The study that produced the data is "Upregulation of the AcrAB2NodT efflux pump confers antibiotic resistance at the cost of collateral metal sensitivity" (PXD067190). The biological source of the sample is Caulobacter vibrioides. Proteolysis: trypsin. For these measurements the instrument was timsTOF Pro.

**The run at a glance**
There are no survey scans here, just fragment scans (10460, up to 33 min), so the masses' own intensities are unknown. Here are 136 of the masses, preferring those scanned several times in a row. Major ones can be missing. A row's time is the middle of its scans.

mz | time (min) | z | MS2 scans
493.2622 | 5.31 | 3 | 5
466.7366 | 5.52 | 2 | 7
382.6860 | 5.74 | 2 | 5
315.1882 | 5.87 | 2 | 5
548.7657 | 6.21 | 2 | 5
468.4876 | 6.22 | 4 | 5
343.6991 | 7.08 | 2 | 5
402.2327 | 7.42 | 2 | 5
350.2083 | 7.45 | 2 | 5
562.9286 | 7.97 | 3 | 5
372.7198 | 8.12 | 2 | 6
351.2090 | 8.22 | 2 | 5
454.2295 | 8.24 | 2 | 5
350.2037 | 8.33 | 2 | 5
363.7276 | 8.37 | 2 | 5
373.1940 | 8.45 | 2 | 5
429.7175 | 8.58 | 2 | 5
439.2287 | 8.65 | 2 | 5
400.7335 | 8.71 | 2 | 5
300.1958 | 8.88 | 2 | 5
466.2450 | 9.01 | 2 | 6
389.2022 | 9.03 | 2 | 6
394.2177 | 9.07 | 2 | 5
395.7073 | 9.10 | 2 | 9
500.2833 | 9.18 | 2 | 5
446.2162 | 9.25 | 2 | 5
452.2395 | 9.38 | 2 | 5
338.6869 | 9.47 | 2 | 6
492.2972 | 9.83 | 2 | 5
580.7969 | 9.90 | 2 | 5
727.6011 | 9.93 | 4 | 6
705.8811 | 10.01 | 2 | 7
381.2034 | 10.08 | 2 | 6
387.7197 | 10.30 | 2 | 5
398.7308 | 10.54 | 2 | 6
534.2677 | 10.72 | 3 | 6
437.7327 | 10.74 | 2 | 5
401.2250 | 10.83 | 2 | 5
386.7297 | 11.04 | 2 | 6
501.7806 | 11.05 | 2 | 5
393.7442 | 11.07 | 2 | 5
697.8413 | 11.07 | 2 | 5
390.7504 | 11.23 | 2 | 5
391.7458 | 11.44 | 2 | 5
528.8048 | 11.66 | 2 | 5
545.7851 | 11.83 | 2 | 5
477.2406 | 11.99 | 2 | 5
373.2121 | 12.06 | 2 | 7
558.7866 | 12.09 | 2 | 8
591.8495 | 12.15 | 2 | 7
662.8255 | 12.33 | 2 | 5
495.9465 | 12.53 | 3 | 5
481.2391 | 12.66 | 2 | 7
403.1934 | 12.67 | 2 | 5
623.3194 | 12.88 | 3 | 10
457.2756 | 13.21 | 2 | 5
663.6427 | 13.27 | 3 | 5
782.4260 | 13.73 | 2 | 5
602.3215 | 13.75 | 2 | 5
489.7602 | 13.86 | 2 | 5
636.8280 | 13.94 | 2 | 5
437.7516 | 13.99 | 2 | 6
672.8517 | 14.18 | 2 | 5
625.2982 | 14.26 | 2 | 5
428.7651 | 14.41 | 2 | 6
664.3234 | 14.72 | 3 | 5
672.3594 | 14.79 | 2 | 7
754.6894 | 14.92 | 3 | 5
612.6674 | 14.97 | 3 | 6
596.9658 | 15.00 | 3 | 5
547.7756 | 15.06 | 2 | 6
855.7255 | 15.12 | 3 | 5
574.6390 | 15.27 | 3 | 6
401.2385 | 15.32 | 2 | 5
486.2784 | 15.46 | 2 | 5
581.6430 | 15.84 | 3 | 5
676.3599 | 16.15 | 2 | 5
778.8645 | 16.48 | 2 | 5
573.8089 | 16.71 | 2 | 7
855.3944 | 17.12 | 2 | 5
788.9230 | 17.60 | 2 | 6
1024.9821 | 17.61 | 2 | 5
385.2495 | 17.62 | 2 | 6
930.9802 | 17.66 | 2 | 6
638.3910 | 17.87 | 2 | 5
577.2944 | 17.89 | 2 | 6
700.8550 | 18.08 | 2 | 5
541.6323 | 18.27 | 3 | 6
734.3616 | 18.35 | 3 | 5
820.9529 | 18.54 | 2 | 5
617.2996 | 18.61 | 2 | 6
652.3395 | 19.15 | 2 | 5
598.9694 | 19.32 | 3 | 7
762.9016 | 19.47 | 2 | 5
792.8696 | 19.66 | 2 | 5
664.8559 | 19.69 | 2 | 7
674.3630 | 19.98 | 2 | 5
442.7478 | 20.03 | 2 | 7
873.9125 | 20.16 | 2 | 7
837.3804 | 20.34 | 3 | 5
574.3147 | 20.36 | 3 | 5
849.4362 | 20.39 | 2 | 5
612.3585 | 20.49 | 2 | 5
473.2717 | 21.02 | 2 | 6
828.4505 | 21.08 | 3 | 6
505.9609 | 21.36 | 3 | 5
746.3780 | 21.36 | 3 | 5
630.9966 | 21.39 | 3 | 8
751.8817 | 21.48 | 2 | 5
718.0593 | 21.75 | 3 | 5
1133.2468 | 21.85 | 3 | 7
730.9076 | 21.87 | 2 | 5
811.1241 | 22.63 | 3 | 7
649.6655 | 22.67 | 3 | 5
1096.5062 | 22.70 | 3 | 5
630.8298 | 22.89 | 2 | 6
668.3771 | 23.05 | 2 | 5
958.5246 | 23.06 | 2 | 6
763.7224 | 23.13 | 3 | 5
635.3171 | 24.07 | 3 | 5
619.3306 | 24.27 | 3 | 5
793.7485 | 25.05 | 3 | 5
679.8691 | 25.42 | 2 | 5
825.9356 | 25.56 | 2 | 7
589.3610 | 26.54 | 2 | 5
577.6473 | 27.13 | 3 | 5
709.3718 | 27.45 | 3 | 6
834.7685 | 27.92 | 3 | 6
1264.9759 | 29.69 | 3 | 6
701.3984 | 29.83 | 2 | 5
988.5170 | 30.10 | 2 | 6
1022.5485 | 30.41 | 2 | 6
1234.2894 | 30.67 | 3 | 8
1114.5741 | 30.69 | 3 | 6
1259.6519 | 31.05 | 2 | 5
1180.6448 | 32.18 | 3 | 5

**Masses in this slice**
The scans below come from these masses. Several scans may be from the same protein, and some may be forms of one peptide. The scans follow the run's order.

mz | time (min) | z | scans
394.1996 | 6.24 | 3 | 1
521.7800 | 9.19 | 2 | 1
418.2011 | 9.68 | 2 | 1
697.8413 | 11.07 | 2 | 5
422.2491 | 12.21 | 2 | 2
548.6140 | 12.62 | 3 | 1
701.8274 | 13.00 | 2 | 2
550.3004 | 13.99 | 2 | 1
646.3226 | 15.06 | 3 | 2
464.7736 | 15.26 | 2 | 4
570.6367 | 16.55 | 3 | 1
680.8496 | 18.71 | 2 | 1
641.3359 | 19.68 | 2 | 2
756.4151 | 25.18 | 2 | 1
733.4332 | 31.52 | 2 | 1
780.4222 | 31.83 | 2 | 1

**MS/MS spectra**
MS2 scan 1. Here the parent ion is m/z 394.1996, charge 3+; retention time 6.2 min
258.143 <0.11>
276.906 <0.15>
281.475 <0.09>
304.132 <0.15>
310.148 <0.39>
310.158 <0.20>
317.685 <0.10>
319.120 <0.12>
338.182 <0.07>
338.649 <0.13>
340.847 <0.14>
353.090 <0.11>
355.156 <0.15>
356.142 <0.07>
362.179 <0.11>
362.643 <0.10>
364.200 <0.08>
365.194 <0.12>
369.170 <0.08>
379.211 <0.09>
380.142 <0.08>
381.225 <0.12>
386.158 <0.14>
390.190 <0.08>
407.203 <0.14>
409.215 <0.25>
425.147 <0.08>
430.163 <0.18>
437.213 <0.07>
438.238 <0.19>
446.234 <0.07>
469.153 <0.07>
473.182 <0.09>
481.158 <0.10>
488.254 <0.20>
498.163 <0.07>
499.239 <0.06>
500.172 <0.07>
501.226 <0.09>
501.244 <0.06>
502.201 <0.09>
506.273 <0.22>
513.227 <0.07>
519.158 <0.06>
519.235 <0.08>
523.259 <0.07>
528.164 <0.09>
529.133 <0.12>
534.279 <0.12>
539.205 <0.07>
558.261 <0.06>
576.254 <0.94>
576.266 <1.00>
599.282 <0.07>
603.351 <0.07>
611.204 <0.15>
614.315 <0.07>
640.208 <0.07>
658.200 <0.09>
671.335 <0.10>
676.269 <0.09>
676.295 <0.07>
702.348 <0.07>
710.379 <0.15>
Putative peptide: ATHVPVGEDQK
Confidence: fairly confident
Fragment annotation:
258.143 <0.11> y2-NH3
276.906 <0.15> ?
281.475 <0.09> ?
304.132 <0.15> ?
310.148 <0.39> b3
310.158 <0.20> ?
317.685 <0.10> ?
319.120 <0.12> ?
338.182 <0.07> THV internal
338.649 <0.13> ?
340.847 <0.14> ?
353.090 <0.11> ?
355.156 <0.15> ?
356.142 <0.07> ?
362.179 <0.11> ?
362.643 <0.10> ?
364.200 <0.08> ?
365.194 <0.12> ?
369.170 <0.08> ?
379.211 <0.09> ?
380.142 <0.08> ?
381.225 <0.12> ?
386.158 <0.14> ?
390.190 <0.08> y3
407.203 <0.14> ?
409.215 <0.25> b4
425.147 <0.08> ?
430.163 <0.18> ?
437.213 <0.07> ?
438.238 <0.19> ?
446.234 <0.07> ?
469.153 <0.07> ?
473.182 <0.09> ?
481.158 <0.10> ?
488.254 <0.20> b5-H2O
498.163 <0.07> ?
499.239 <0.06> ?
500.172 <0.07> ?
501.226 <0.09> y4-H2O
501.244 <0.06> ?
502.201 <0.09> y4-NH3
506.273 <0.22> b5
513.227 <0.07> ?
519.158 <0.06> ?
519.235 <0.08> y4
523.259 <0.07> ?
528.164 <0.09> ?
529.133 <0.12> ?
534.279 <0.12> ?
539.205 <0.07> ?
558.261 <0.06> ?
576.254 <0.94> ?
576.266 <1.00> y5
599.282 <0.07> ?
603.351 <0.07> ?
611.204 <0.15> ?
614.315 <0.07> ?
640.208 <0.07> ?
658.200 <0.09> ?
671.335 <0.10> ?
676.269 <0.09> ?
676.295 <0.07> ?
702.348 <0.07> ?
710.379 <0.15> ?

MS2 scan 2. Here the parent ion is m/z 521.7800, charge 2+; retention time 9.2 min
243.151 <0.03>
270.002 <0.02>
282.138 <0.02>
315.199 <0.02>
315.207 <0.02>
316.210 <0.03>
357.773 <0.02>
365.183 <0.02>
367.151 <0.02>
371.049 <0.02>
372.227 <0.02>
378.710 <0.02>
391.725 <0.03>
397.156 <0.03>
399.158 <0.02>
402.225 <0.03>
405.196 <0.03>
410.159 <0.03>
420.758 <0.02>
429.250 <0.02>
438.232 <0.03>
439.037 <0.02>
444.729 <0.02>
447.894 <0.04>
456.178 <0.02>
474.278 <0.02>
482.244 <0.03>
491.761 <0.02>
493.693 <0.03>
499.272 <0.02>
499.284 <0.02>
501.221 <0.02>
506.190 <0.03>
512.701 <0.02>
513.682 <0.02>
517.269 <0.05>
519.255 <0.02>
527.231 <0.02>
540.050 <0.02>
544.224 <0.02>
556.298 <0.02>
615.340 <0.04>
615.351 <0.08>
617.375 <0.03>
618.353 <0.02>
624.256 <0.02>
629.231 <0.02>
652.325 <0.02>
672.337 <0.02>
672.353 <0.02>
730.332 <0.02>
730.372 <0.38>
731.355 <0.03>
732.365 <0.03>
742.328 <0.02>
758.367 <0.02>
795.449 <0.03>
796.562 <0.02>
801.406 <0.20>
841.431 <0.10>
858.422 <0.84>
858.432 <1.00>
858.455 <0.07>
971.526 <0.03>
Putative peptide: AIGADVNSPAK
Confidence: confident
Fragment annotation:
243.151 <0.03> ?
270.002 <0.02> ?
282.138 <0.02> ?
315.199 <0.02> y3
315.207 <0.02> ?
316.210 <0.03> ?
357.773 <0.02> ?
365.183 <0.02> ?
367.151 <0.02> ?
371.049 <0.02> ?
372.227 <0.02> ?
378.710 <0.02> ?
391.725 <0.03> ?
397.156 <0.03> ?
399.158 <0.02> ?
402.225 <0.03> ?
405.196 <0.03> ?
410.159 <0.03> ?
420.758 <0.02> ?
429.250 <0.02> ?
438.232 <0.03> ?
439.037 <0.02> ?
444.729 <0.02> ?
447.894 <0.04> ?
456.178 <0.02> ?
474.278 <0.02> ?
482.244 <0.03> ?
491.761 <0.02> ?
493.693 <0.03> ?
499.272 <0.02> ?
499.284 <0.02> ?
501.221 <0.02> ?
506.190 <0.03> ?
512.701 <0.02> ?
513.682 <0.02> ?
517.269 <0.05> ?
519.255 <0.02> ?
527.231 <0.02> ?
540.050 <0.02> ?
544.224 <0.02> ?
556.298 <0.02> ?
615.340 <0.04> ?
615.351 <0.08> y6
617.375 <0.03> ?
618.353 <0.02> ?
624.256 <0.02> ?
629.231 <0.02> ?
652.325 <0.02> ?
672.337 <0.02> ?
672.353 <0.02> ?
730.332 <0.02> ?
730.372 <0.38> y7
731.355 <0.03> ?
732.365 <0.03> ?
742.328 <0.02> ?
758.367 <0.02> ?
795.449 <0.03> ?
796.562 <0.02> ?
801.406 <0.20> y8
841.431 <0.10> ?
858.422 <0.84> ?
858.432 <1.00> y9
858.455 <0.07> ?
971.526 <0.03> y10

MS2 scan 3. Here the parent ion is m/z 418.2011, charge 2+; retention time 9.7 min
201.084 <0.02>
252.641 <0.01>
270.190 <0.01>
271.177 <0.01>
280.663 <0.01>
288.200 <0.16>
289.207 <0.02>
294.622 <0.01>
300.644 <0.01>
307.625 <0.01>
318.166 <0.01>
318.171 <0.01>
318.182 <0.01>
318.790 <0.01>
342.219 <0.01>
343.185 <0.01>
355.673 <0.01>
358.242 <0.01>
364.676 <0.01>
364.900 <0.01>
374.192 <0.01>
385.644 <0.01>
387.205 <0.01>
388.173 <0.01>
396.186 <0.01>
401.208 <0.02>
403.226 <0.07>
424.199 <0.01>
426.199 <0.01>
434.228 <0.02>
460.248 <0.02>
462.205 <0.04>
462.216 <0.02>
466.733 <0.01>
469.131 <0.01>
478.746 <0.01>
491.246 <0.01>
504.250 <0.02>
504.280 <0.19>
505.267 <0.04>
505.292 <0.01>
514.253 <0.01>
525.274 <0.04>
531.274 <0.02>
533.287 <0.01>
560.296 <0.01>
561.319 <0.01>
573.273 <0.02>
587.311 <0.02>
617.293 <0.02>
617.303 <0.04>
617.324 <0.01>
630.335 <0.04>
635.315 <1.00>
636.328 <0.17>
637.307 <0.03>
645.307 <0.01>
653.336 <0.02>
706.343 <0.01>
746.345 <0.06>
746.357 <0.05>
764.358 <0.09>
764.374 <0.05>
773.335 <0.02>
Putative peptide: unknown

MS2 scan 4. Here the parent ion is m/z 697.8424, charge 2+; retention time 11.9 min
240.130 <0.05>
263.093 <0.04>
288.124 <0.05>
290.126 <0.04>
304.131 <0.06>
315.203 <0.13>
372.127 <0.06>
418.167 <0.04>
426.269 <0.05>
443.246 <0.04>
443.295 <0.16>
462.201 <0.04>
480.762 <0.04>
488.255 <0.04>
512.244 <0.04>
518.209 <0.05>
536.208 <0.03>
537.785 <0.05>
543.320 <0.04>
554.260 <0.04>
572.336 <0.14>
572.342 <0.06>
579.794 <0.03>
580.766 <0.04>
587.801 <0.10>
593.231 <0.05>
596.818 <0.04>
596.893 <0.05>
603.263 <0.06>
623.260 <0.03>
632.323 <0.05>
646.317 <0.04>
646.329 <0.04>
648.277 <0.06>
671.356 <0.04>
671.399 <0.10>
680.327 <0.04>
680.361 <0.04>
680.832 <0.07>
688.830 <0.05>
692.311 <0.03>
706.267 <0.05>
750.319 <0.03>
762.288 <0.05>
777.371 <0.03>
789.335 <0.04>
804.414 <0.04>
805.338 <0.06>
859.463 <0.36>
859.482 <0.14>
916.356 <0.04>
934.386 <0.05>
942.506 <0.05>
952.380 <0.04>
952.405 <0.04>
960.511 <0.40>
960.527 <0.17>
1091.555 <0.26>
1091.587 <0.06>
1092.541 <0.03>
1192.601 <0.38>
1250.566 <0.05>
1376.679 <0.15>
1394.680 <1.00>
Putative peptide: MATMTGMVEKPAK
Confidence: confident
Fragment annotation:
240.130 <0.05> ?
263.093 <0.04> ?
288.124 <0.05> ?
290.126 <0.04> ?
304.131 <0.06> b3
315.203 <0.13> y3
372.127 <0.06> ?
418.167 <0.04> ?
426.269 <0.05> y4-NH3
443.246 <0.04> ?
443.295 <0.16> y4
462.201 <0.04> ?
480.762 <0.04> y9(2+)
488.255 <0.04> MVEK internal
512.244 <0.04> ?
518.209 <0.05> b5-H2O
536.208 <0.03> ?
537.785 <0.05> ?
543.320 <0.04> ?
554.260 <0.04> ?
572.336 <0.14> ?
572.342 <0.06> y5
579.794 <0.03> ?
580.766 <0.04> b11-NH3(2+)
587.801 <0.10> y11-H2O(2+)
593.231 <0.05> b6
596.818 <0.04> y11(2+)
596.893 <0.05> ?
603.263 <0.06> ?
623.260 <0.03> ?
632.323 <0.05> y12(2+)
646.317 <0.04> ?
646.329 <0.04> ?
648.277 <0.06> ?
671.356 <0.04> ?
671.399 <0.10> y6
680.327 <0.04> ?
680.361 <0.04> ?
680.832 <0.07> ?
688.830 <0.05> precursor-H2O(2+)
692.311 <0.03> ?
706.267 <0.05> b7-H2O
750.319 <0.03> ?
762.288 <0.05> ?
777.371 <0.03> ?
789.335 <0.04> ?
804.414 <0.04> ?
805.338 <0.06> b8-H2O
859.463 <0.36> y8
859.482 <0.14> ?
916.356 <0.04> ?
934.386 <0.05> b9-H2O
942.506 <0.05> y9-H2O
952.380 <0.04> ?
952.405 <0.04> b9
960.511 <0.40> y9
960.527 <0.17> ?
1091.555 <0.26> y10
1091.587 <0.06> ?
1092.541 <0.03> ?
1192.601 <0.38> y11
1250.566 <0.05> ?
1376.679 <0.15> ?
1394.680 <1.00> precursor

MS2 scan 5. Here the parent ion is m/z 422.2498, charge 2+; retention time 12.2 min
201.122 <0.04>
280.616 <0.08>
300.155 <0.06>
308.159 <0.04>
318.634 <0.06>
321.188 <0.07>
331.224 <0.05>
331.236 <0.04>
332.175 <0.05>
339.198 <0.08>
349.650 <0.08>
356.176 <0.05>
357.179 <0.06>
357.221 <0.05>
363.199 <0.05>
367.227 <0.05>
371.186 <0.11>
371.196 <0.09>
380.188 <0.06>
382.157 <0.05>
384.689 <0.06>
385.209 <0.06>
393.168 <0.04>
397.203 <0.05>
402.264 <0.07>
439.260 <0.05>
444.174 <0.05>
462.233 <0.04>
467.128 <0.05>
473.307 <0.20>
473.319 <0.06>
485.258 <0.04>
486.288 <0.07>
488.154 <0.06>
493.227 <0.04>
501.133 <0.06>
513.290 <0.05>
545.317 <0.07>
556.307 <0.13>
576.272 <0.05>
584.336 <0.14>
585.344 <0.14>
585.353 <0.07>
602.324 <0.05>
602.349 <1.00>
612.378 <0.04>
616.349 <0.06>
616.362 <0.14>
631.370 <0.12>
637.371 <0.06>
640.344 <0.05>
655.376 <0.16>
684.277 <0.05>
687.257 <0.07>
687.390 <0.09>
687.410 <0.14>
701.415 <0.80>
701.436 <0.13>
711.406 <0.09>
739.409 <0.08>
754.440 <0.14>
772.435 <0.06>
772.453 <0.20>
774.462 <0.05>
Putative peptide: AAVEAALKA
Confidence: confident
Fragment annotation:
201.122 <0.04> y2-NH3
280.616 <0.08> ?
300.155 <0.06> AVE internal
308.159 <0.04> ?
318.634 <0.06> ?
321.188 <0.07> ?
331.224 <0.05> ?
331.236 <0.04> y3
332.175 <0.05> ?
339.198 <0.08> ?
349.650 <0.08> ?
356.176 <0.05> ?
357.179 <0.06> ?
357.221 <0.05> ?
363.199 <0.05> ?
367.227 <0.05> ?
371.186 <0.11> ?
371.196 <0.09> b4
380.188 <0.06> ?
382.157 <0.05> ?
384.689 <0.06> ?
385.209 <0.06> EAAL internal
393.168 <0.04> ?
397.203 <0.05> ?
402.264 <0.07> y4
439.260 <0.05> ?
444.174 <0.05> ?
462.233 <0.04> ?
467.128 <0.05> ?
473.307 <0.20> y5
473.319 <0.06> ?
485.258 <0.04> ?
486.288 <0.07> ?
488.154 <0.06> ?
493.227 <0.04> ?
501.133 <0.06> ?
513.290 <0.05> ?
545.317 <0.07> ?
556.307 <0.13> ?
576.272 <0.05> ?
584.336 <0.14> y6-H2O
585.344 <0.14> ?
585.353 <0.07> ?
602.324 <0.05> ?
602.349 <1.00> y6
612.378 <0.04> ?
616.349 <0.06> ?
616.362 <0.14> ?
631.370 <0.12> ?
637.371 <0.06> ?
640.344 <0.05> ?
655.376 <0.16> ?
684.277 <0.05> ?
687.257 <0.07> ?
687.390 <0.09> ?
687.410 <0.14> ?
701.415 <0.80> y7
701.436 <0.13> ?
711.406 <0.09> ?
739.409 <0.08> ?
754.440 <0.14> b8
772.435 <0.06> ?
772.453 <0.20> y8
774.462 <0.05> ?

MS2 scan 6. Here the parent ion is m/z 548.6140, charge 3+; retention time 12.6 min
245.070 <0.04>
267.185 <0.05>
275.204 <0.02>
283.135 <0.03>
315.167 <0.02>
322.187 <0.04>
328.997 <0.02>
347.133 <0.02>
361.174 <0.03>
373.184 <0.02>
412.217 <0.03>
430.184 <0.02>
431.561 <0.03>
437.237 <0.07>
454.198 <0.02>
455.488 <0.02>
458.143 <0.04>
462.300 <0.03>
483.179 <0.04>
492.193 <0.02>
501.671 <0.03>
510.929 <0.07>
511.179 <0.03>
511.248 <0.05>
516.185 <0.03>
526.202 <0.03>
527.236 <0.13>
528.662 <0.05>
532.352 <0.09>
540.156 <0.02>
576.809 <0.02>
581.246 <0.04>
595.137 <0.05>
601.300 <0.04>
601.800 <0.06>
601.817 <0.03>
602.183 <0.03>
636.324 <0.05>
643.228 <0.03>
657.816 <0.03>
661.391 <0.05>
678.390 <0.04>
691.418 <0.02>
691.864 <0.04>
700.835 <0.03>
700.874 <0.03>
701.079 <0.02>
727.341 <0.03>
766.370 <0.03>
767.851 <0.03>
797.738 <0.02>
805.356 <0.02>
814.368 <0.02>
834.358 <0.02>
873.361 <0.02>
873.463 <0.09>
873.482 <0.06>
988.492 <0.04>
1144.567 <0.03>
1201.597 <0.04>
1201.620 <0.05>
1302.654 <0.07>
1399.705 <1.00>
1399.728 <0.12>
Putative peptide: IMPTGGVDPDEASVKK
Confidence: confident
Fragment annotation:
245.070 <0.04> ?
267.185 <0.05> ?
275.204 <0.02> y2
283.135 <0.03> ?
315.167 <0.02> TGGV internal
322.187 <0.04> y6-H2O(2+)
328.997 <0.02> ?
347.133 <0.02> ?
361.174 <0.03> ?
373.184 <0.02> ?
412.217 <0.03> PTGGV internal
430.184 <0.02> ?
431.561 <0.03> ?
437.237 <0.07> y8(2+)
454.198 <0.02> ?
455.488 <0.02> ?
458.143 <0.04> ?
462.300 <0.03> ?
483.179 <0.04> ?
492.193 <0.02> ?
501.671 <0.03> ?
510.929 <0.07> ?
511.179 <0.03> ?
511.248 <0.05> ?
516.185 <0.03> ?
526.202 <0.03> ?
527.236 <0.13> ?
528.662 <0.05> ?
532.352 <0.09> y5
540.156 <0.02> ?
576.809 <0.02> ?
581.246 <0.04> ?
595.137 <0.05> ?
601.300 <0.04> y12(2+)
601.800 <0.06> y12(2+) 13C
601.817 <0.03> ?
602.183 <0.03> ?
636.324 <0.05> ?
643.228 <0.03> ?
657.816 <0.03> ?
661.391 <0.05> y6
678.390 <0.04> ?
691.418 <0.02> ?
691.864 <0.04> ?
700.835 <0.03> ?
700.874 <0.03> ?
701.079 <0.02> ?
727.341 <0.03> ?
766.370 <0.03> ?
767.851 <0.03> ?
797.738 <0.02> ?
805.356 <0.02> ?
814.368 <0.02> ?
834.358 <0.02> ?
873.361 <0.02> ?
873.463 <0.09> y8
873.482 <0.06> ?
988.492 <0.04> y9
1144.567 <0.03> y11
1201.597 <0.04> y12
1201.620 <0.05> ?
1302.654 <0.07> y13
1399.705 <1.00> y14
1399.728 <0.12> ?

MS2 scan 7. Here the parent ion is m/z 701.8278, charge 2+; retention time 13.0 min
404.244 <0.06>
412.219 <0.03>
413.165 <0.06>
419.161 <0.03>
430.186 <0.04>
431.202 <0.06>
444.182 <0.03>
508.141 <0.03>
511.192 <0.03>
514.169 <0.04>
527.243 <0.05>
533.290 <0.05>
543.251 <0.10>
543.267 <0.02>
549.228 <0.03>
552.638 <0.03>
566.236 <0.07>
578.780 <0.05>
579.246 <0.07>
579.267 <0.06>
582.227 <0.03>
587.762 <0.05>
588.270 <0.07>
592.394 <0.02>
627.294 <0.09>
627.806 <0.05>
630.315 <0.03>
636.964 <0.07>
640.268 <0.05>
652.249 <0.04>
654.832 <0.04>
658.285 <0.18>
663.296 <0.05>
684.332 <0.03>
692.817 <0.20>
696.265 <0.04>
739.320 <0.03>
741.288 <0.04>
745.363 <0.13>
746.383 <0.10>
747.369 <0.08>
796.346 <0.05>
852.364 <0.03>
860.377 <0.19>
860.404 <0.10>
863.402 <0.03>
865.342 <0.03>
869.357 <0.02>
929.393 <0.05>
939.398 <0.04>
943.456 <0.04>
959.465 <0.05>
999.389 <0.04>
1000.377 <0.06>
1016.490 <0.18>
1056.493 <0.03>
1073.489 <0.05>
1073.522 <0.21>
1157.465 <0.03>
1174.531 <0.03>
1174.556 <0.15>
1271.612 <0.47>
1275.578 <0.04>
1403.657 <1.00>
Putative peptide: MPTGGVDPDEASVK
Confidence: confident
Fragment annotation:
404.244 <0.06> y4
412.219 <0.03> PTGGV internal
413.165 <0.06> PDEA internal
419.161 <0.03> ?
430.186 <0.04> ?
431.202 <0.06> ?
444.182 <0.03> ?
508.141 <0.03> ?
511.192 <0.03> ?
514.169 <0.04> ?
527.243 <0.05> PTGGVD internal
533.290 <0.05> y5
543.251 <0.10> ?
543.267 <0.02> b6
549.228 <0.03> ?
552.638 <0.03> ?
566.236 <0.07> ?
578.780 <0.05> y12-H2O(2+)
579.246 <0.07> ?
579.267 <0.06> y12-NH3(2+)
582.227 <0.03> ?
587.762 <0.05> ?
588.270 <0.07> ?
592.394 <0.02> ?
627.294 <0.09> y13-H2O(2+)
627.806 <0.05> y13-NH3(2+)
630.315 <0.03> y6-H2O
636.964 <0.07> ?
640.268 <0.05> b7-H2O
652.249 <0.04> ?
654.832 <0.04> ?
658.285 <0.18> b7
663.296 <0.05> ?
684.332 <0.03> ?
692.817 <0.20> precursor-H2O(2+)
696.265 <0.04> ?
739.320 <0.03> ?
741.288 <0.04> ?
745.363 <0.13> y7
746.383 <0.10> ?
747.369 <0.08> ?
796.346 <0.05> ?
852.364 <0.03> b9-H2O
860.377 <0.19> ?
860.404 <0.10> y8
863.402 <0.03> ?
865.342 <0.03> ?
869.357 <0.02> ?
929.393 <0.05> ?
939.398 <0.04> ?
943.456 <0.04> ?
959.465 <0.05> y9
999.389 <0.04> ?
1000.377 <0.06> ?
1016.490 <0.18> y10
1056.493 <0.03> y11-NH3
1073.489 <0.05> ?
1073.522 <0.21> y11
1157.465 <0.03> b12
1174.531 <0.03> ?
1174.556 <0.15> y12
1271.612 <0.47> y13
1275.578 <0.04> ?
1403.657 <1.00> ?

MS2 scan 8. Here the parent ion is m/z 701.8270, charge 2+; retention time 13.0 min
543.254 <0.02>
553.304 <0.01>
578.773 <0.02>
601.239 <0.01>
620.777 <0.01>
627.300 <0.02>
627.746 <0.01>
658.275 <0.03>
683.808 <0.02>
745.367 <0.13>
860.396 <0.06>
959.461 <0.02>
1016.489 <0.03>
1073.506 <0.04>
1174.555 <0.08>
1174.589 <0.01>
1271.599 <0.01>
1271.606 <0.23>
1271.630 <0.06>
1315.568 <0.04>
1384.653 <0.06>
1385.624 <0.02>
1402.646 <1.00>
Same precursor as scan 7 and at about the same time. Recurring here: that scan's b7, y7, y8, y9, y10, y11, y12 and y13.
Putative peptide: MPTGGVDPDEASVK
Confidence: confident
Fragment annotation:
543.254 <0.02> b6
553.304 <0.01> ?
578.773 <0.02> y12-H2O(2+)
601.239 <0.01> ?
620.777 <0.01> ?
627.300 <0.02> y13-H2O(2+)
627.746 <0.01> ?
658.275 <0.03> b7
683.808 <0.02> ?
745.367 <0.13> y7
860.396 <0.06> y8
959.461 <0.02> y9
1016.489 <0.03> y10
1073.506 <0.04> y11
1174.555 <0.08> y12
1174.589 <0.01> ?
1271.599 <0.01> ?
1271.606 <0.23> y13
1271.630 <0.06> ?
1315.568 <0.04> ?
1384.653 <0.06> ?
1385.624 <0.02> ?
1402.646 <1.00> precursor

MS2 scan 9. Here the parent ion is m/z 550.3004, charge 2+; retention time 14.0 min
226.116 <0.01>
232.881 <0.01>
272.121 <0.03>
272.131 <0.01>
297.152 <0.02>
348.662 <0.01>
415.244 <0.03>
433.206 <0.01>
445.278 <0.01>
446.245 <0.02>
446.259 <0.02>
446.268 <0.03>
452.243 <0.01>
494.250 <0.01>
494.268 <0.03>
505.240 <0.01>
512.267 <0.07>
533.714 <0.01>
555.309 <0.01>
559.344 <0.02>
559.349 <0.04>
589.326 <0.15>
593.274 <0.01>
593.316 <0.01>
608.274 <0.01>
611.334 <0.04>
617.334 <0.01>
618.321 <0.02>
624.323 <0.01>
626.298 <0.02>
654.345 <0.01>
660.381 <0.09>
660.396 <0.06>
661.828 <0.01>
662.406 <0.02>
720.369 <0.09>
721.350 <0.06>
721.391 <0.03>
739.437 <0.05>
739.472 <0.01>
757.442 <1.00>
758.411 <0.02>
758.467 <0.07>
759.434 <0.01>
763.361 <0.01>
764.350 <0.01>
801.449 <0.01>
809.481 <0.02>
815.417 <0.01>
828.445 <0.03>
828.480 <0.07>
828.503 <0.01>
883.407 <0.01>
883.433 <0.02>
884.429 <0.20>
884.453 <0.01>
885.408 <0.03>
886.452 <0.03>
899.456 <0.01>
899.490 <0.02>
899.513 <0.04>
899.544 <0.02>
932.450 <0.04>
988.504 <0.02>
Putative peptide: EAAAPTLAEVK
Confidence: confident
Fragment annotation:
226.116 <0.01> ?
232.881 <0.01> ?
272.121 <0.03> b3
272.131 <0.01> ?
297.152 <0.02> ?
348.662 <0.01> ?
415.244 <0.03> ?
433.206 <0.01> ?
445.278 <0.01> ?
446.245 <0.02> ?
446.259 <0.02> y4
446.268 <0.03> ?
452.243 <0.01> ?
494.250 <0.01> ?
494.268 <0.03> ?
505.240 <0.01> ?
512.267 <0.07> PTLAE internal
533.714 <0.01> ?
555.309 <0.01> ?
559.344 <0.02> y5
559.349 <0.04> ?
589.326 <0.15> ?
593.274 <0.01> ?
593.316 <0.01> ?
608.274 <0.01> ?
611.334 <0.04> PTLAEV internal
617.334 <0.01> ?
618.321 <0.02> ?
624.323 <0.01> ?
626.298 <0.02> ?
654.345 <0.01> b7
660.381 <0.09> ?
660.396 <0.06> y6
661.828 <0.01> ?
662.406 <0.02> ?
720.369 <0.09> ?
721.350 <0.06> ?
721.391 <0.03> ?
739.437 <0.05> y7-H2O
739.472 <0.01> ?
757.442 <1.00> y7
758.411 <0.02> ?
758.467 <0.07> ?
759.434 <0.01> ?
763.361 <0.01> ?
764.350 <0.01> ?
801.449 <0.01> ?
809.481 <0.02> ?
815.417 <0.01> ?
828.445 <0.03> ?
828.480 <0.07> y8
828.503 <0.01> ?
883.407 <0.01> ?
883.433 <0.02> ?
884.429 <0.20> ?
884.453 <0.01> ?
885.408 <0.03> ?
886.452 <0.03> ?
899.456 <0.01> ?
899.490 <0.02> ?
899.513 <0.04> y9
899.544 <0.02> ?
932.450 <0.04> ?
988.504 <0.02> ?

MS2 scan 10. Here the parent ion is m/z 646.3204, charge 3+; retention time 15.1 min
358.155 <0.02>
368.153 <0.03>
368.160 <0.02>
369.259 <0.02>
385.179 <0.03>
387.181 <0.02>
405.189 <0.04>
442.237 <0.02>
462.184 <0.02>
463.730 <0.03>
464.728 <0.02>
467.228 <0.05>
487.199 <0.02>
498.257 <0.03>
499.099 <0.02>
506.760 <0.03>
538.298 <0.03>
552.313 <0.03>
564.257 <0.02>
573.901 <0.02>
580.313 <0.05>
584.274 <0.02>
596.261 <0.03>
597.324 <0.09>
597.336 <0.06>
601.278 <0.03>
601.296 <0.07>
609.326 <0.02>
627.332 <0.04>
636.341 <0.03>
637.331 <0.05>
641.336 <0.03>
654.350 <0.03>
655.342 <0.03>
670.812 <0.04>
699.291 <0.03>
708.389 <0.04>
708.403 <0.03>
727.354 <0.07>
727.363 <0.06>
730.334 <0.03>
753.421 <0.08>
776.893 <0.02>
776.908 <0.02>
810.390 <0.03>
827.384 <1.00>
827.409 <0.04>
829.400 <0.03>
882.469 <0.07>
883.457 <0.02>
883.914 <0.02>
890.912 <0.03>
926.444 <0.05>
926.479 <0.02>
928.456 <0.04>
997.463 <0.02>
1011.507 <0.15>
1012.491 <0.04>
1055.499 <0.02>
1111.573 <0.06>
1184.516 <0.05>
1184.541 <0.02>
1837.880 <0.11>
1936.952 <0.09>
Putative peptide: VGGGNVIGVEEVPESETHK
Confidence: confident
Fragment annotation:
358.155 <0.02> ?
368.153 <0.03> b5-NH3
368.160 <0.02> ?
369.259 <0.02> ?
385.179 <0.03> b5
387.181 <0.02> ?
405.189 <0.04> y7-H2O(2+)
442.237 <0.02> ?
462.184 <0.02> ?
463.730 <0.03> y8(2+)
464.728 <0.02> ?
467.228 <0.05> b6-NH3
487.199 <0.02> ?
498.257 <0.03> ?
499.099 <0.02> ?
506.760 <0.03> ?
538.298 <0.03> ?
552.313 <0.03> ?
564.257 <0.02> ?
573.901 <0.02> ?
580.313 <0.05> b7-NH3
584.274 <0.02> y5-NH3
596.261 <0.03> ?
597.324 <0.09> ?
597.336 <0.06> b7
601.278 <0.03> ?
601.296 <0.07> y5
609.326 <0.02> ?
627.332 <0.04> ?
636.341 <0.03> b8-H2O
637.331 <0.05> b8-NH3
641.336 <0.03> ?
654.350 <0.03> b8
655.342 <0.03> ?
670.812 <0.04> y12(2+)
699.291 <0.03> ?
708.389 <0.04> ?
708.403 <0.03> ?
727.354 <0.07> ?
727.363 <0.06> y13(2+)
730.334 <0.03> y6
753.421 <0.08> b9
776.893 <0.02> y14(2+)
776.908 <0.02> ?
810.390 <0.03> ?
827.384 <1.00> y7
827.409 <0.04> ?
829.400 <0.03> ?
882.469 <0.07> b10
883.457 <0.02> ?
883.914 <0.02> ?
890.912 <0.03> ?
926.444 <0.05> y8
926.479 <0.02> ?
928.456 <0.04> ?
997.463 <0.02> ?
1011.507 <0.15> b11
1012.491 <0.04> ?
1055.499 <0.02> y9
1111.573 <0.06> ?
1184.516 <0.05> ?
1184.541 <0.02> y10
1837.880 <0.11> y18
1936.952 <0.09> precursor

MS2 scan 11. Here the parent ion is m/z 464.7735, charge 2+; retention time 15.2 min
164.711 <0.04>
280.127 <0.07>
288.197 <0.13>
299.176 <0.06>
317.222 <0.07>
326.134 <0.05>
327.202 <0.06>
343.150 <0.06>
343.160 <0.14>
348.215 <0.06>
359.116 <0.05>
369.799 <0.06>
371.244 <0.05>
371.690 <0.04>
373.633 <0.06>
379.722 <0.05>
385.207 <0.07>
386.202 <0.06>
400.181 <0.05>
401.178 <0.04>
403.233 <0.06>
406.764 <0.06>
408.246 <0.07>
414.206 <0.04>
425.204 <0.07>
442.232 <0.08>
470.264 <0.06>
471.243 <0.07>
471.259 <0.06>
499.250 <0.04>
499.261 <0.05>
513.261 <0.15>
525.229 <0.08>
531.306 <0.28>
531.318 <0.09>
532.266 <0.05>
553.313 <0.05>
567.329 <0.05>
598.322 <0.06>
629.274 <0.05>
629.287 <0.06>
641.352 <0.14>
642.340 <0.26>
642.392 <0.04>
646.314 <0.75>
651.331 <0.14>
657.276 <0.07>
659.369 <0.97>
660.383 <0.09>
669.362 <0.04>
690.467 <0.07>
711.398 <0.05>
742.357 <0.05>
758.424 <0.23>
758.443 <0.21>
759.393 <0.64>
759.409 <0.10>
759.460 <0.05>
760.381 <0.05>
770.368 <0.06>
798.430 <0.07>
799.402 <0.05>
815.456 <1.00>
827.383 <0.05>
Putative peptide: LGVDGRRR
Confidence: fairly confident
Fragment annotation:
164.711 <0.04> ?
280.127 <0.07> ?
288.197 <0.13> ?
299.176 <0.06> ?
317.222 <0.07> ?
326.134 <0.05> ?
327.202 <0.06> ?
343.150 <0.06> ?
343.160 <0.14> ?
348.215 <0.06> ?
359.116 <0.05> ?
369.799 <0.06> ?
371.244 <0.05> ?
371.690 <0.04> ?
373.633 <0.06> ?
379.722 <0.05> y6(2+)
385.207 <0.07> b4
386.202 <0.06> ?
400.181 <0.05> ?
401.178 <0.04> ?
403.233 <0.06> ?
406.764 <0.06> ?
408.246 <0.07> ?
414.206 <0.04> ?
425.204 <0.07> ?
442.232 <0.08> b5
470.264 <0.06> ?
471.243 <0.07> ?
471.259 <0.06> ?
499.250 <0.04> ?
499.261 <0.05> ?
513.261 <0.15> ?
525.229 <0.08> ?
531.306 <0.28> ?
531.318 <0.09> ?
532.266 <0.05> ?
553.313 <0.05> ?
567.329 <0.05> ?
598.322 <0.06> b6
629.274 <0.05> ?
629.287 <0.06> ?
641.352 <0.14> y5-H2O
642.340 <0.26> y5-NH3
642.392 <0.04> ?
646.314 <0.75> ?
651.331 <0.14> ?
657.276 <0.07> ?
659.369 <0.97> y5
660.383 <0.09> ?
669.362 <0.04> ?
690.467 <0.07> ?
711.398 <0.05> ?
742.357 <0.05> ?
758.424 <0.23> ?
758.443 <0.21> y6
759.393 <0.64> ?
759.409 <0.10> ?
759.460 <0.05> ?
760.381 <0.05> ?
770.368 <0.06> ?
798.430 <0.07> y7-NH3
799.402 <0.05> ?
815.456 <1.00> y7
827.383 <0.05> ?

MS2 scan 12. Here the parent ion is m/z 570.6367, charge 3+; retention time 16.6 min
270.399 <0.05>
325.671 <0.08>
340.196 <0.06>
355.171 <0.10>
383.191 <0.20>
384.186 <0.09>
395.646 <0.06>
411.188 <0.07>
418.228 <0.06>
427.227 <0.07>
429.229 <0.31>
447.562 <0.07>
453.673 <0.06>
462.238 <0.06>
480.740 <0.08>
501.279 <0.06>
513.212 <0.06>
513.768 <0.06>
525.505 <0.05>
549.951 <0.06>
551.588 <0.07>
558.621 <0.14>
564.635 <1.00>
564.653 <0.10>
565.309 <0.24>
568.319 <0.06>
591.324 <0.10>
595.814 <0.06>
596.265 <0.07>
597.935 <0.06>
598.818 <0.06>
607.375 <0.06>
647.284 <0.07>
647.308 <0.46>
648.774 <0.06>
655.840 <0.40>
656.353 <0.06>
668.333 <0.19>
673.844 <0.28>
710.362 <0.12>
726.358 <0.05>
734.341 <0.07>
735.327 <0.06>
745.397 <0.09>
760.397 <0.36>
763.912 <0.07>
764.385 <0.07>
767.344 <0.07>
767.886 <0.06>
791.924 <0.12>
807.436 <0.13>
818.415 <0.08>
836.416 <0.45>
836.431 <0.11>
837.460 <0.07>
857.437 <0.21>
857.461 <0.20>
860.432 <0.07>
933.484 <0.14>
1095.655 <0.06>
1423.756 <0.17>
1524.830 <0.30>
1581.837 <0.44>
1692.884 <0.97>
Putative peptide: QGTLERPAPLWDAQK
Confidence: confident
Fragment annotation:
270.399 <0.05> ?
325.671 <0.08> ?
340.196 <0.06> ?
355.171 <0.10> ?
383.191 <0.20> b4-NH3
384.186 <0.09> ?
395.646 <0.06> ?
411.188 <0.07> ?
418.228 <0.06> b8-H2O(2+)
427.227 <0.07> b8(2+)
429.229 <0.31> y7(2+)
447.562 <0.07> ?
453.673 <0.06> ?
462.238 <0.06> ?
480.740 <0.08> ?
501.279 <0.06> ?
513.212 <0.06> ?
513.768 <0.06> ?
525.505 <0.05> ?
549.951 <0.06> ?
551.588 <0.07> ?
558.621 <0.14> ?
564.635 <1.00> precursor-H2O(3+)
564.653 <0.10> ?
565.309 <0.24> PAPLW internal
568.319 <0.06> ?
591.324 <0.10> y10(2+)
595.814 <0.06> ?
596.265 <0.07> ?
597.935 <0.06> ?
598.818 <0.06> ?
607.375 <0.06> ?
647.284 <0.07> ?
647.308 <0.46> y5
648.774 <0.06> ?
655.840 <0.40> y11(2+)
656.353 <0.06> ?
668.333 <0.19> b6-NH3
673.844 <0.28> b12-H2O(2+)
710.362 <0.12> ?
726.358 <0.05> ?
734.341 <0.07> ?
735.327 <0.06> ?
745.397 <0.09> ?
760.397 <0.36> y6
763.912 <0.07> ?
764.385 <0.07> ?
767.344 <0.07> ?
767.886 <0.06> ?
791.924 <0.12> ?
807.436 <0.13> ?
818.415 <0.08> ?
836.416 <0.45> ?
836.431 <0.11> b8-NH3
837.460 <0.07> ?
857.437 <0.21> ?
857.461 <0.20> y7
860.432 <0.07> ?
933.484 <0.14> b9-NH3
1095.655 <0.06> ?
1423.756 <0.17> y12
1524.830 <0.30> y13
1581.837 <0.44> y14
1692.884 <0.97> ?

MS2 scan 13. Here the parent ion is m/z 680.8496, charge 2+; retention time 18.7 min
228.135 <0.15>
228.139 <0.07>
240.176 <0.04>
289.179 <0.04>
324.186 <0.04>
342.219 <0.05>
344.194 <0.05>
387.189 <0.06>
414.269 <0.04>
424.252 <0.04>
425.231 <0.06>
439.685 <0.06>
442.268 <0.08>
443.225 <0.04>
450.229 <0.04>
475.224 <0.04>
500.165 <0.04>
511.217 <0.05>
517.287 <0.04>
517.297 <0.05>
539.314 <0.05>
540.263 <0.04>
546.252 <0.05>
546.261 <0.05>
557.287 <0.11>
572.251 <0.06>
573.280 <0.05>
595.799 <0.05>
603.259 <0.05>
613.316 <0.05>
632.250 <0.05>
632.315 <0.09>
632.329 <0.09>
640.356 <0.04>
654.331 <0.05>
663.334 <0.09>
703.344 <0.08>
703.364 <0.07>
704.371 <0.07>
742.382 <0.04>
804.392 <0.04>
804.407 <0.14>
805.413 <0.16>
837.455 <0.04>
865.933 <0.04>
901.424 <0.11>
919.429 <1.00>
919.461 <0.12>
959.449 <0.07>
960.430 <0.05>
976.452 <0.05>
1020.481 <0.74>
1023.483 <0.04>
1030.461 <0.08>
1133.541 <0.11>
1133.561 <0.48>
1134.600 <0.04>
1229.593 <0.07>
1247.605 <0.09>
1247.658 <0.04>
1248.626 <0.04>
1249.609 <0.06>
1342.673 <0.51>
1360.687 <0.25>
Putative peptide: INLTDTADDIAAK
Confidence: confident
Fragment annotation:
228.135 <0.15> b2
228.139 <0.07> ?
240.176 <0.04> ?
289.179 <0.04> ?
324.186 <0.04> b3-NH3
342.219 <0.05> ?
344.194 <0.05> ?
387.189 <0.06> ?
414.269 <0.04> a4
424.252 <0.04> b4-H2O
425.231 <0.06> b4-NH3
439.685 <0.06> ?
442.268 <0.08> b4
443.225 <0.04> ?
450.229 <0.04> ?
475.224 <0.04> ?
500.165 <0.04> ?
511.217 <0.05> ?
517.287 <0.04> ?
517.297 <0.05> y5
539.314 <0.05> ?
540.263 <0.04> b5-NH3
546.252 <0.05> ?
546.261 <0.05> ?
557.287 <0.11> b5
572.251 <0.06> ?
573.280 <0.05> ?
595.799 <0.05> ?
603.259 <0.05> ?
613.316 <0.05> ?
632.250 <0.05> ?
632.315 <0.09> ?
632.329 <0.09> y6
640.356 <0.04> ?
654.331 <0.05> ?
663.334 <0.09> ?
703.344 <0.08> ?
703.364 <0.07> y7
704.371 <0.07> ?
742.382 <0.04> ?
804.392 <0.04> ?
804.407 <0.14> y8
805.413 <0.16> ?
837.455 <0.04> ?
865.933 <0.04> ?
901.424 <0.11> y9-H2O
919.429 <1.00> y9
919.461 <0.12> ?
959.449 <0.07> b9
960.430 <0.05> ?
976.452 <0.05> ?
1020.481 <0.74> y10
1023.483 <0.04> ?
1030.461 <0.08> ?
1133.541 <0.11> ?
1133.561 <0.48> y11
1134.600 <0.04> ?
1229.593 <0.07> y12-H2O
1247.605 <0.09> y12
1247.658 <0.04> ?
1248.626 <0.04> ?
1249.609 <0.06> ?
1342.673 <0.51> ?
1360.687 <0.25> precursor

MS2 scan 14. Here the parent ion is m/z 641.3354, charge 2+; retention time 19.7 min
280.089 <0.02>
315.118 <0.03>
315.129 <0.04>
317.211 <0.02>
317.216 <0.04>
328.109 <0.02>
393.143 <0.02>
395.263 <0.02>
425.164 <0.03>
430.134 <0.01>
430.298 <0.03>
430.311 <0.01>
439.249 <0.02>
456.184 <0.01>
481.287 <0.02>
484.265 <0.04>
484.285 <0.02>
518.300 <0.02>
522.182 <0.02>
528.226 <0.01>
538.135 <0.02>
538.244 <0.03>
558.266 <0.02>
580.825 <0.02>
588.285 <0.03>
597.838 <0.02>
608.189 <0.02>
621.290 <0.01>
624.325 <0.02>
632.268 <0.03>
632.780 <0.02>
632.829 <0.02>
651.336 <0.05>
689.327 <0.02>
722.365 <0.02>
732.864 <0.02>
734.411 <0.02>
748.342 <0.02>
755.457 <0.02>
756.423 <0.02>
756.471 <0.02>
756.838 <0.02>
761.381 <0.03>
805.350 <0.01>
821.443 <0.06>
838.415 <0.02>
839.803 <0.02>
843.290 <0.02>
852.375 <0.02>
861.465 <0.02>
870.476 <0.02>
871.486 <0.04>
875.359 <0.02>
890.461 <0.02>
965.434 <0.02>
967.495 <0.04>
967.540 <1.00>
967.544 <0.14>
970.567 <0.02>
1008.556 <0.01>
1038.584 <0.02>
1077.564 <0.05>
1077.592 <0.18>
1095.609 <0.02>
Putative peptide: DAQPDDPILAVK
Confidence: confident
Fragment annotation:
280.089 <0.02> ?
315.118 <0.03> ?
315.129 <0.04> b3
317.211 <0.02> ?
317.216 <0.04> y3
328.109 <0.02> ?
393.143 <0.02> ?
395.263 <0.02> PILA internal
425.164 <0.03> PDDP internal
430.134 <0.01> ?
430.298 <0.03> y4
430.311 <0.01> ?
439.249 <0.02> ?
456.184 <0.01> ?
481.287 <0.02> ?
484.265 <0.04> ?
484.285 <0.02> y9(2+)
518.300 <0.02> ?
522.182 <0.02> ?
528.226 <0.01> ?
538.135 <0.02> ?
538.244 <0.03> ?
558.266 <0.02> ?
580.825 <0.02> ?
588.285 <0.03> ?
597.838 <0.02> ?
608.189 <0.02> ?
621.290 <0.01> ?
624.325 <0.02> ?
632.268 <0.03> ?
632.780 <0.02> ?
632.829 <0.02> precursor-NH3(2+)
651.336 <0.05> PDDPIL internal
689.327 <0.02> ?
722.365 <0.02> ?
732.864 <0.02> ?
734.411 <0.02> ?
748.342 <0.02> ?
755.457 <0.02> y7
756.423 <0.02> ?
756.471 <0.02> ?
756.838 <0.02> ?
761.381 <0.03> ?
805.350 <0.01> ?
821.443 <0.06> ?
838.415 <0.02> ?
839.803 <0.02> ?
843.290 <0.02> ?
852.375 <0.02> b8
861.465 <0.02> ?
870.476 <0.02> y8
871.486 <0.04> ?
875.359 <0.02> ?
890.461 <0.02> ?
965.434 <0.02> ?
967.495 <0.04> ?
967.540 <1.00> ?
967.544 <0.14> y9
970.567 <0.02> ?
1008.556 <0.01> ?
1038.584 <0.02> ?
1077.564 <0.05> ?
1077.592 <0.18> y10-H2O
1095.609 <0.02> y10

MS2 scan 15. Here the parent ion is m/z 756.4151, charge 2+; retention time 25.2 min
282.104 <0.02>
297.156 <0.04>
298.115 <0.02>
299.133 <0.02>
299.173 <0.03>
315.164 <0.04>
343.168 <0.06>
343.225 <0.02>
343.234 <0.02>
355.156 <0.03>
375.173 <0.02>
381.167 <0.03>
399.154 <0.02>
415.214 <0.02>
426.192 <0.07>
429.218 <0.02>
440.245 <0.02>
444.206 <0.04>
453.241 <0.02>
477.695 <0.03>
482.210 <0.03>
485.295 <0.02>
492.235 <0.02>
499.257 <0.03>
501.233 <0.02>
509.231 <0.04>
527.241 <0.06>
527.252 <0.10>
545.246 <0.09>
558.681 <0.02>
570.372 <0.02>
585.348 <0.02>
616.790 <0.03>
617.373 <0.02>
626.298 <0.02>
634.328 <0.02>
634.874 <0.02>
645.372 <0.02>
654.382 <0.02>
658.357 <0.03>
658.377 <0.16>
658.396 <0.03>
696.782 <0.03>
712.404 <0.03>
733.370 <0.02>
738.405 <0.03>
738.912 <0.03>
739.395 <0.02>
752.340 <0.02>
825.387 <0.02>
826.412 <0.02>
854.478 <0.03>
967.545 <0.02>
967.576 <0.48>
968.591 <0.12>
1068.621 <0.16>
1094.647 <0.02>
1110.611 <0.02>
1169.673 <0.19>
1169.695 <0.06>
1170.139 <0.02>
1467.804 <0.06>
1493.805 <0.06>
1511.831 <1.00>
Putative peptide: no confident match

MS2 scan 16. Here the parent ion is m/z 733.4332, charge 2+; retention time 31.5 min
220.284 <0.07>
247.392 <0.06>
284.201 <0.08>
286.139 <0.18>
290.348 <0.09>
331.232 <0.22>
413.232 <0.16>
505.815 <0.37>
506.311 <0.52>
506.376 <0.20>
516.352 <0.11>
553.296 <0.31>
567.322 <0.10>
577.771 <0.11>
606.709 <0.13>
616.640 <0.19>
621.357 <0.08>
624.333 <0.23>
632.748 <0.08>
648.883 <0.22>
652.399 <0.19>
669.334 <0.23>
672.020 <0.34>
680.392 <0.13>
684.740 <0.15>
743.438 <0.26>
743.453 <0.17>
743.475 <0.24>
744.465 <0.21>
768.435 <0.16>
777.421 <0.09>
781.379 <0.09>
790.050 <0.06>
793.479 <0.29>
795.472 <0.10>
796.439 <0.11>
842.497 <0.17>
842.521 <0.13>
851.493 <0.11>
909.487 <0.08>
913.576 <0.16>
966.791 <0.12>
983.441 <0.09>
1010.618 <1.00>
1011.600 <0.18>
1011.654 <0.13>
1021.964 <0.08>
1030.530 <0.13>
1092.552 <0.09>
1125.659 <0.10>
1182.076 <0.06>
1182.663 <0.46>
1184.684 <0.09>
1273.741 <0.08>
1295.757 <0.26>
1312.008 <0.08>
Putative peptide: GLLGDPAVLDAILAK
Confidence: confident
Fragment annotation:
220.284 <0.07> ?
247.392 <0.06> ?
284.201 <0.08> b3
286.139 <0.18> LGD internal
290.348 <0.09> ?
331.232 <0.22> y3
413.232 <0.16> ?
505.815 <0.37> y10(2+)
506.311 <0.52> ?
506.376 <0.20> ?
516.352 <0.11> ?
553.296 <0.31> b6
567.322 <0.10> ?
577.771 <0.11> ?
606.709 <0.13> ?
616.640 <0.19> ?
621.357 <0.08> ?
624.333 <0.23> b7
632.748 <0.08> ?
648.883 <0.22> ?
652.399 <0.19> ?
669.334 <0.23> ?
672.020 <0.34> ?
680.392 <0.13> ?
684.740 <0.15> ?
743.438 <0.26> ?
743.453 <0.17> ?
743.475 <0.24> y7
744.465 <0.21> ?
768.435 <0.16> ?
777.421 <0.09> ?
781.379 <0.09> ?
790.050 <0.06> ?
793.479 <0.29> ?
795.472 <0.10> ?
796.439 <0.11> ?
842.497 <0.17> ?
842.521 <0.13> y8
851.493 <0.11> ?
909.487 <0.08> ?
913.576 <0.16> y9
966.791 <0.12> ?
983.441 <0.09> ?
1010.618 <1.00> y10
1011.600 <0.18> ?
1011.654 <0.13> ?
1021.964 <0.08> ?
1030.530 <0.13> ?
1092.552 <0.09> ?
1125.659 <0.10> y11
1182.076 <0.06> ?
1182.663 <0.46> y12
1184.684 <0.09> ?
1273.741 <0.08> ?
1295.757 <0.26> y13
1312.008 <0.08> ?

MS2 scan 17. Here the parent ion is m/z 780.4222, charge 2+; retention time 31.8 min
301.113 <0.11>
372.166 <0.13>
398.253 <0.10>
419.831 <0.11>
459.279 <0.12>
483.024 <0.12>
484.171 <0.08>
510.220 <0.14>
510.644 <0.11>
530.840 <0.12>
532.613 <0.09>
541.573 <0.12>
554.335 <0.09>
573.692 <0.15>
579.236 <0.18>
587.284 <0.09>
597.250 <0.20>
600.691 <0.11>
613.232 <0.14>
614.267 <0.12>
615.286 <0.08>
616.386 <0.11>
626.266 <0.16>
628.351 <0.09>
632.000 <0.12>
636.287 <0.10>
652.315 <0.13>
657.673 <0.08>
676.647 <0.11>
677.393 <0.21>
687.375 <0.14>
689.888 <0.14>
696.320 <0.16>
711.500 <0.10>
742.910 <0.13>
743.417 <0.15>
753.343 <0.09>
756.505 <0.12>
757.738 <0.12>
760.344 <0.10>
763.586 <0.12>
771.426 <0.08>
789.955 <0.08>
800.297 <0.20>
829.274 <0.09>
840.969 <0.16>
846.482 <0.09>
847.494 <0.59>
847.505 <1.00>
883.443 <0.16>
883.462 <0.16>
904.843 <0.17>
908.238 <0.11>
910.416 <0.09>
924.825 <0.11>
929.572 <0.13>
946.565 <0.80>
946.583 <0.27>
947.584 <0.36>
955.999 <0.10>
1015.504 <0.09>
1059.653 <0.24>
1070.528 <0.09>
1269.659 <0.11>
Putative peptide: AEADNLVGIFAALAGK
Confidence: fairly confident
Fragment annotation:
301.113 <0.11> ADN internal
372.166 <0.13> ?
398.253 <0.10> ?
419.831 <0.11> ?
459.279 <0.12> ?
483.024 <0.12> ?
484.171 <0.08> b5-NH3
510.220 <0.14> ?
510.644 <0.11> ?
530.840 <0.12> ?
532.613 <0.09> ?
541.573 <0.12> ?
554.335 <0.09> ?
573.692 <0.15> ?
579.236 <0.18> ?
587.284 <0.09> ?
597.250 <0.20> b6-NH3
600.691 <0.11> ?
613.232 <0.14> ?
614.267 <0.12> b6
615.286 <0.08> ?
616.386 <0.11> ?
626.266 <0.16> ?
628.351 <0.09> ?
632.000 <0.12> ?
636.287 <0.10> ?
652.315 <0.13> ?
657.673 <0.08> ?
676.647 <0.11> ?
677.393 <0.21> y7
687.375 <0.14> ?
689.888 <0.14> ?
696.320 <0.16> b7-NH3
711.500 <0.10> ?
742.910 <0.13> ?
743.417 <0.15> ?
753.343 <0.09> b8-NH3
756.505 <0.12> ?
757.738 <0.12> ?
760.344 <0.10> ?
763.586 <0.12> ?
771.426 <0.08> precursor-H2O(2+)
789.955 <0.08> ?
800.297 <0.20> ?
829.274 <0.09> ?
840.969 <0.16> ?
846.482 <0.09> ?
847.494 <0.59> ?
847.505 <1.00> y9
883.443 <0.16> b9
883.462 <0.16> ?
904.843 <0.17> ?
908.238 <0.11> ?
910.416 <0.09> ?
924.825 <0.11> ?
929.572 <0.13> ?
946.565 <0.80> y10
946.583 <0.27> ?
947.584 <0.36> ?
955.999 <0.10> ?
1015.504 <0.09> ?
1059.653 <0.24> y11
1070.528 <0.09> ?
1269.659 <0.11> ?

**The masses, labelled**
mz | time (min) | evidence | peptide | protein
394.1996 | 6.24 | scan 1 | ATHVPVGEDQK | trpS
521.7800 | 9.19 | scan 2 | AIGADVNSPAK | NADH-ubiquinone oxidoreductase 39 kDa subunit, putative (Q9A2G1)
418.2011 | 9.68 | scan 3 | unassigned | -
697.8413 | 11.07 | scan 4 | MATMTGMVEKPAK | galU
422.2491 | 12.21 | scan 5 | AAVEAALKA | galU
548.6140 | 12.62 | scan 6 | IMPTGGVDPDEASVKK | Bifunctional 4-hydroxy-2-oxoglutarate aldolase/2-dehydro-3-deoxy-phosphogluconate aldolase (A0A258CS53)
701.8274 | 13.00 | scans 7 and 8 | MPTGGVDPDEASVK | Bifunctional 4-hydroxy-2-oxoglutarate aldolase/2-dehydro-3-deoxy-phosphogluconate aldolase (A0A258CS53)
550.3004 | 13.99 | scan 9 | EAAAPTLAEVK | trpS
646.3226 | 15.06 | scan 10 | VGGGNVIGVEEVPESETHK | galU
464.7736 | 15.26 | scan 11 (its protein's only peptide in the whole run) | LGVDGRRR | Uncharacterized protein (Q9A346) (rests on one peptide)
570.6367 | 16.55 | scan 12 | QGTLERPAPLWDAQK | Uncharacterized protein (Q9A682)
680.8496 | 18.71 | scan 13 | INLTDTADDIAAK | trpS
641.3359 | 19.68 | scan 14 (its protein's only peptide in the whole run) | DAQPDDPILAVK | Dihydroorotate dehydrogenase (quinone) (Q9AAR8) (rests on one peptide)
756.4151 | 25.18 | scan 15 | unassigned | -
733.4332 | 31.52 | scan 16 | GLLGDPAVLDAILAK | trpS
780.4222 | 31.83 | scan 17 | AEADNLVGIFAALAGK | trpS

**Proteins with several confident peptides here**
- Scans 1, 9, 13, 16 and 17: 5 peptides of Tryptophan--tRNA ligase (trpS, Q9AC05). These scans cover residues 150-160, 218-230, 252-267, 305-319 and 326-336 of its 344 residues.
- Scans 4, 5 and 10: 3 peptides of UTP--glucose-1-phosphate uridylyltransferase (galU, A0A290MR85). These scans cover residues 153-171, 184-196 and 283-291 of its 291 residues.
- Scans 6, 7 and 8: 2 peptides of Bifunctional 4-hydroxy-2-oxoglutarate aldolase/2-dehydro-3-deoxy-phosphogluconate aldolase (B7Z12_19905, A0A258CS53). These scans cover residues 162-177 of its 224 residues.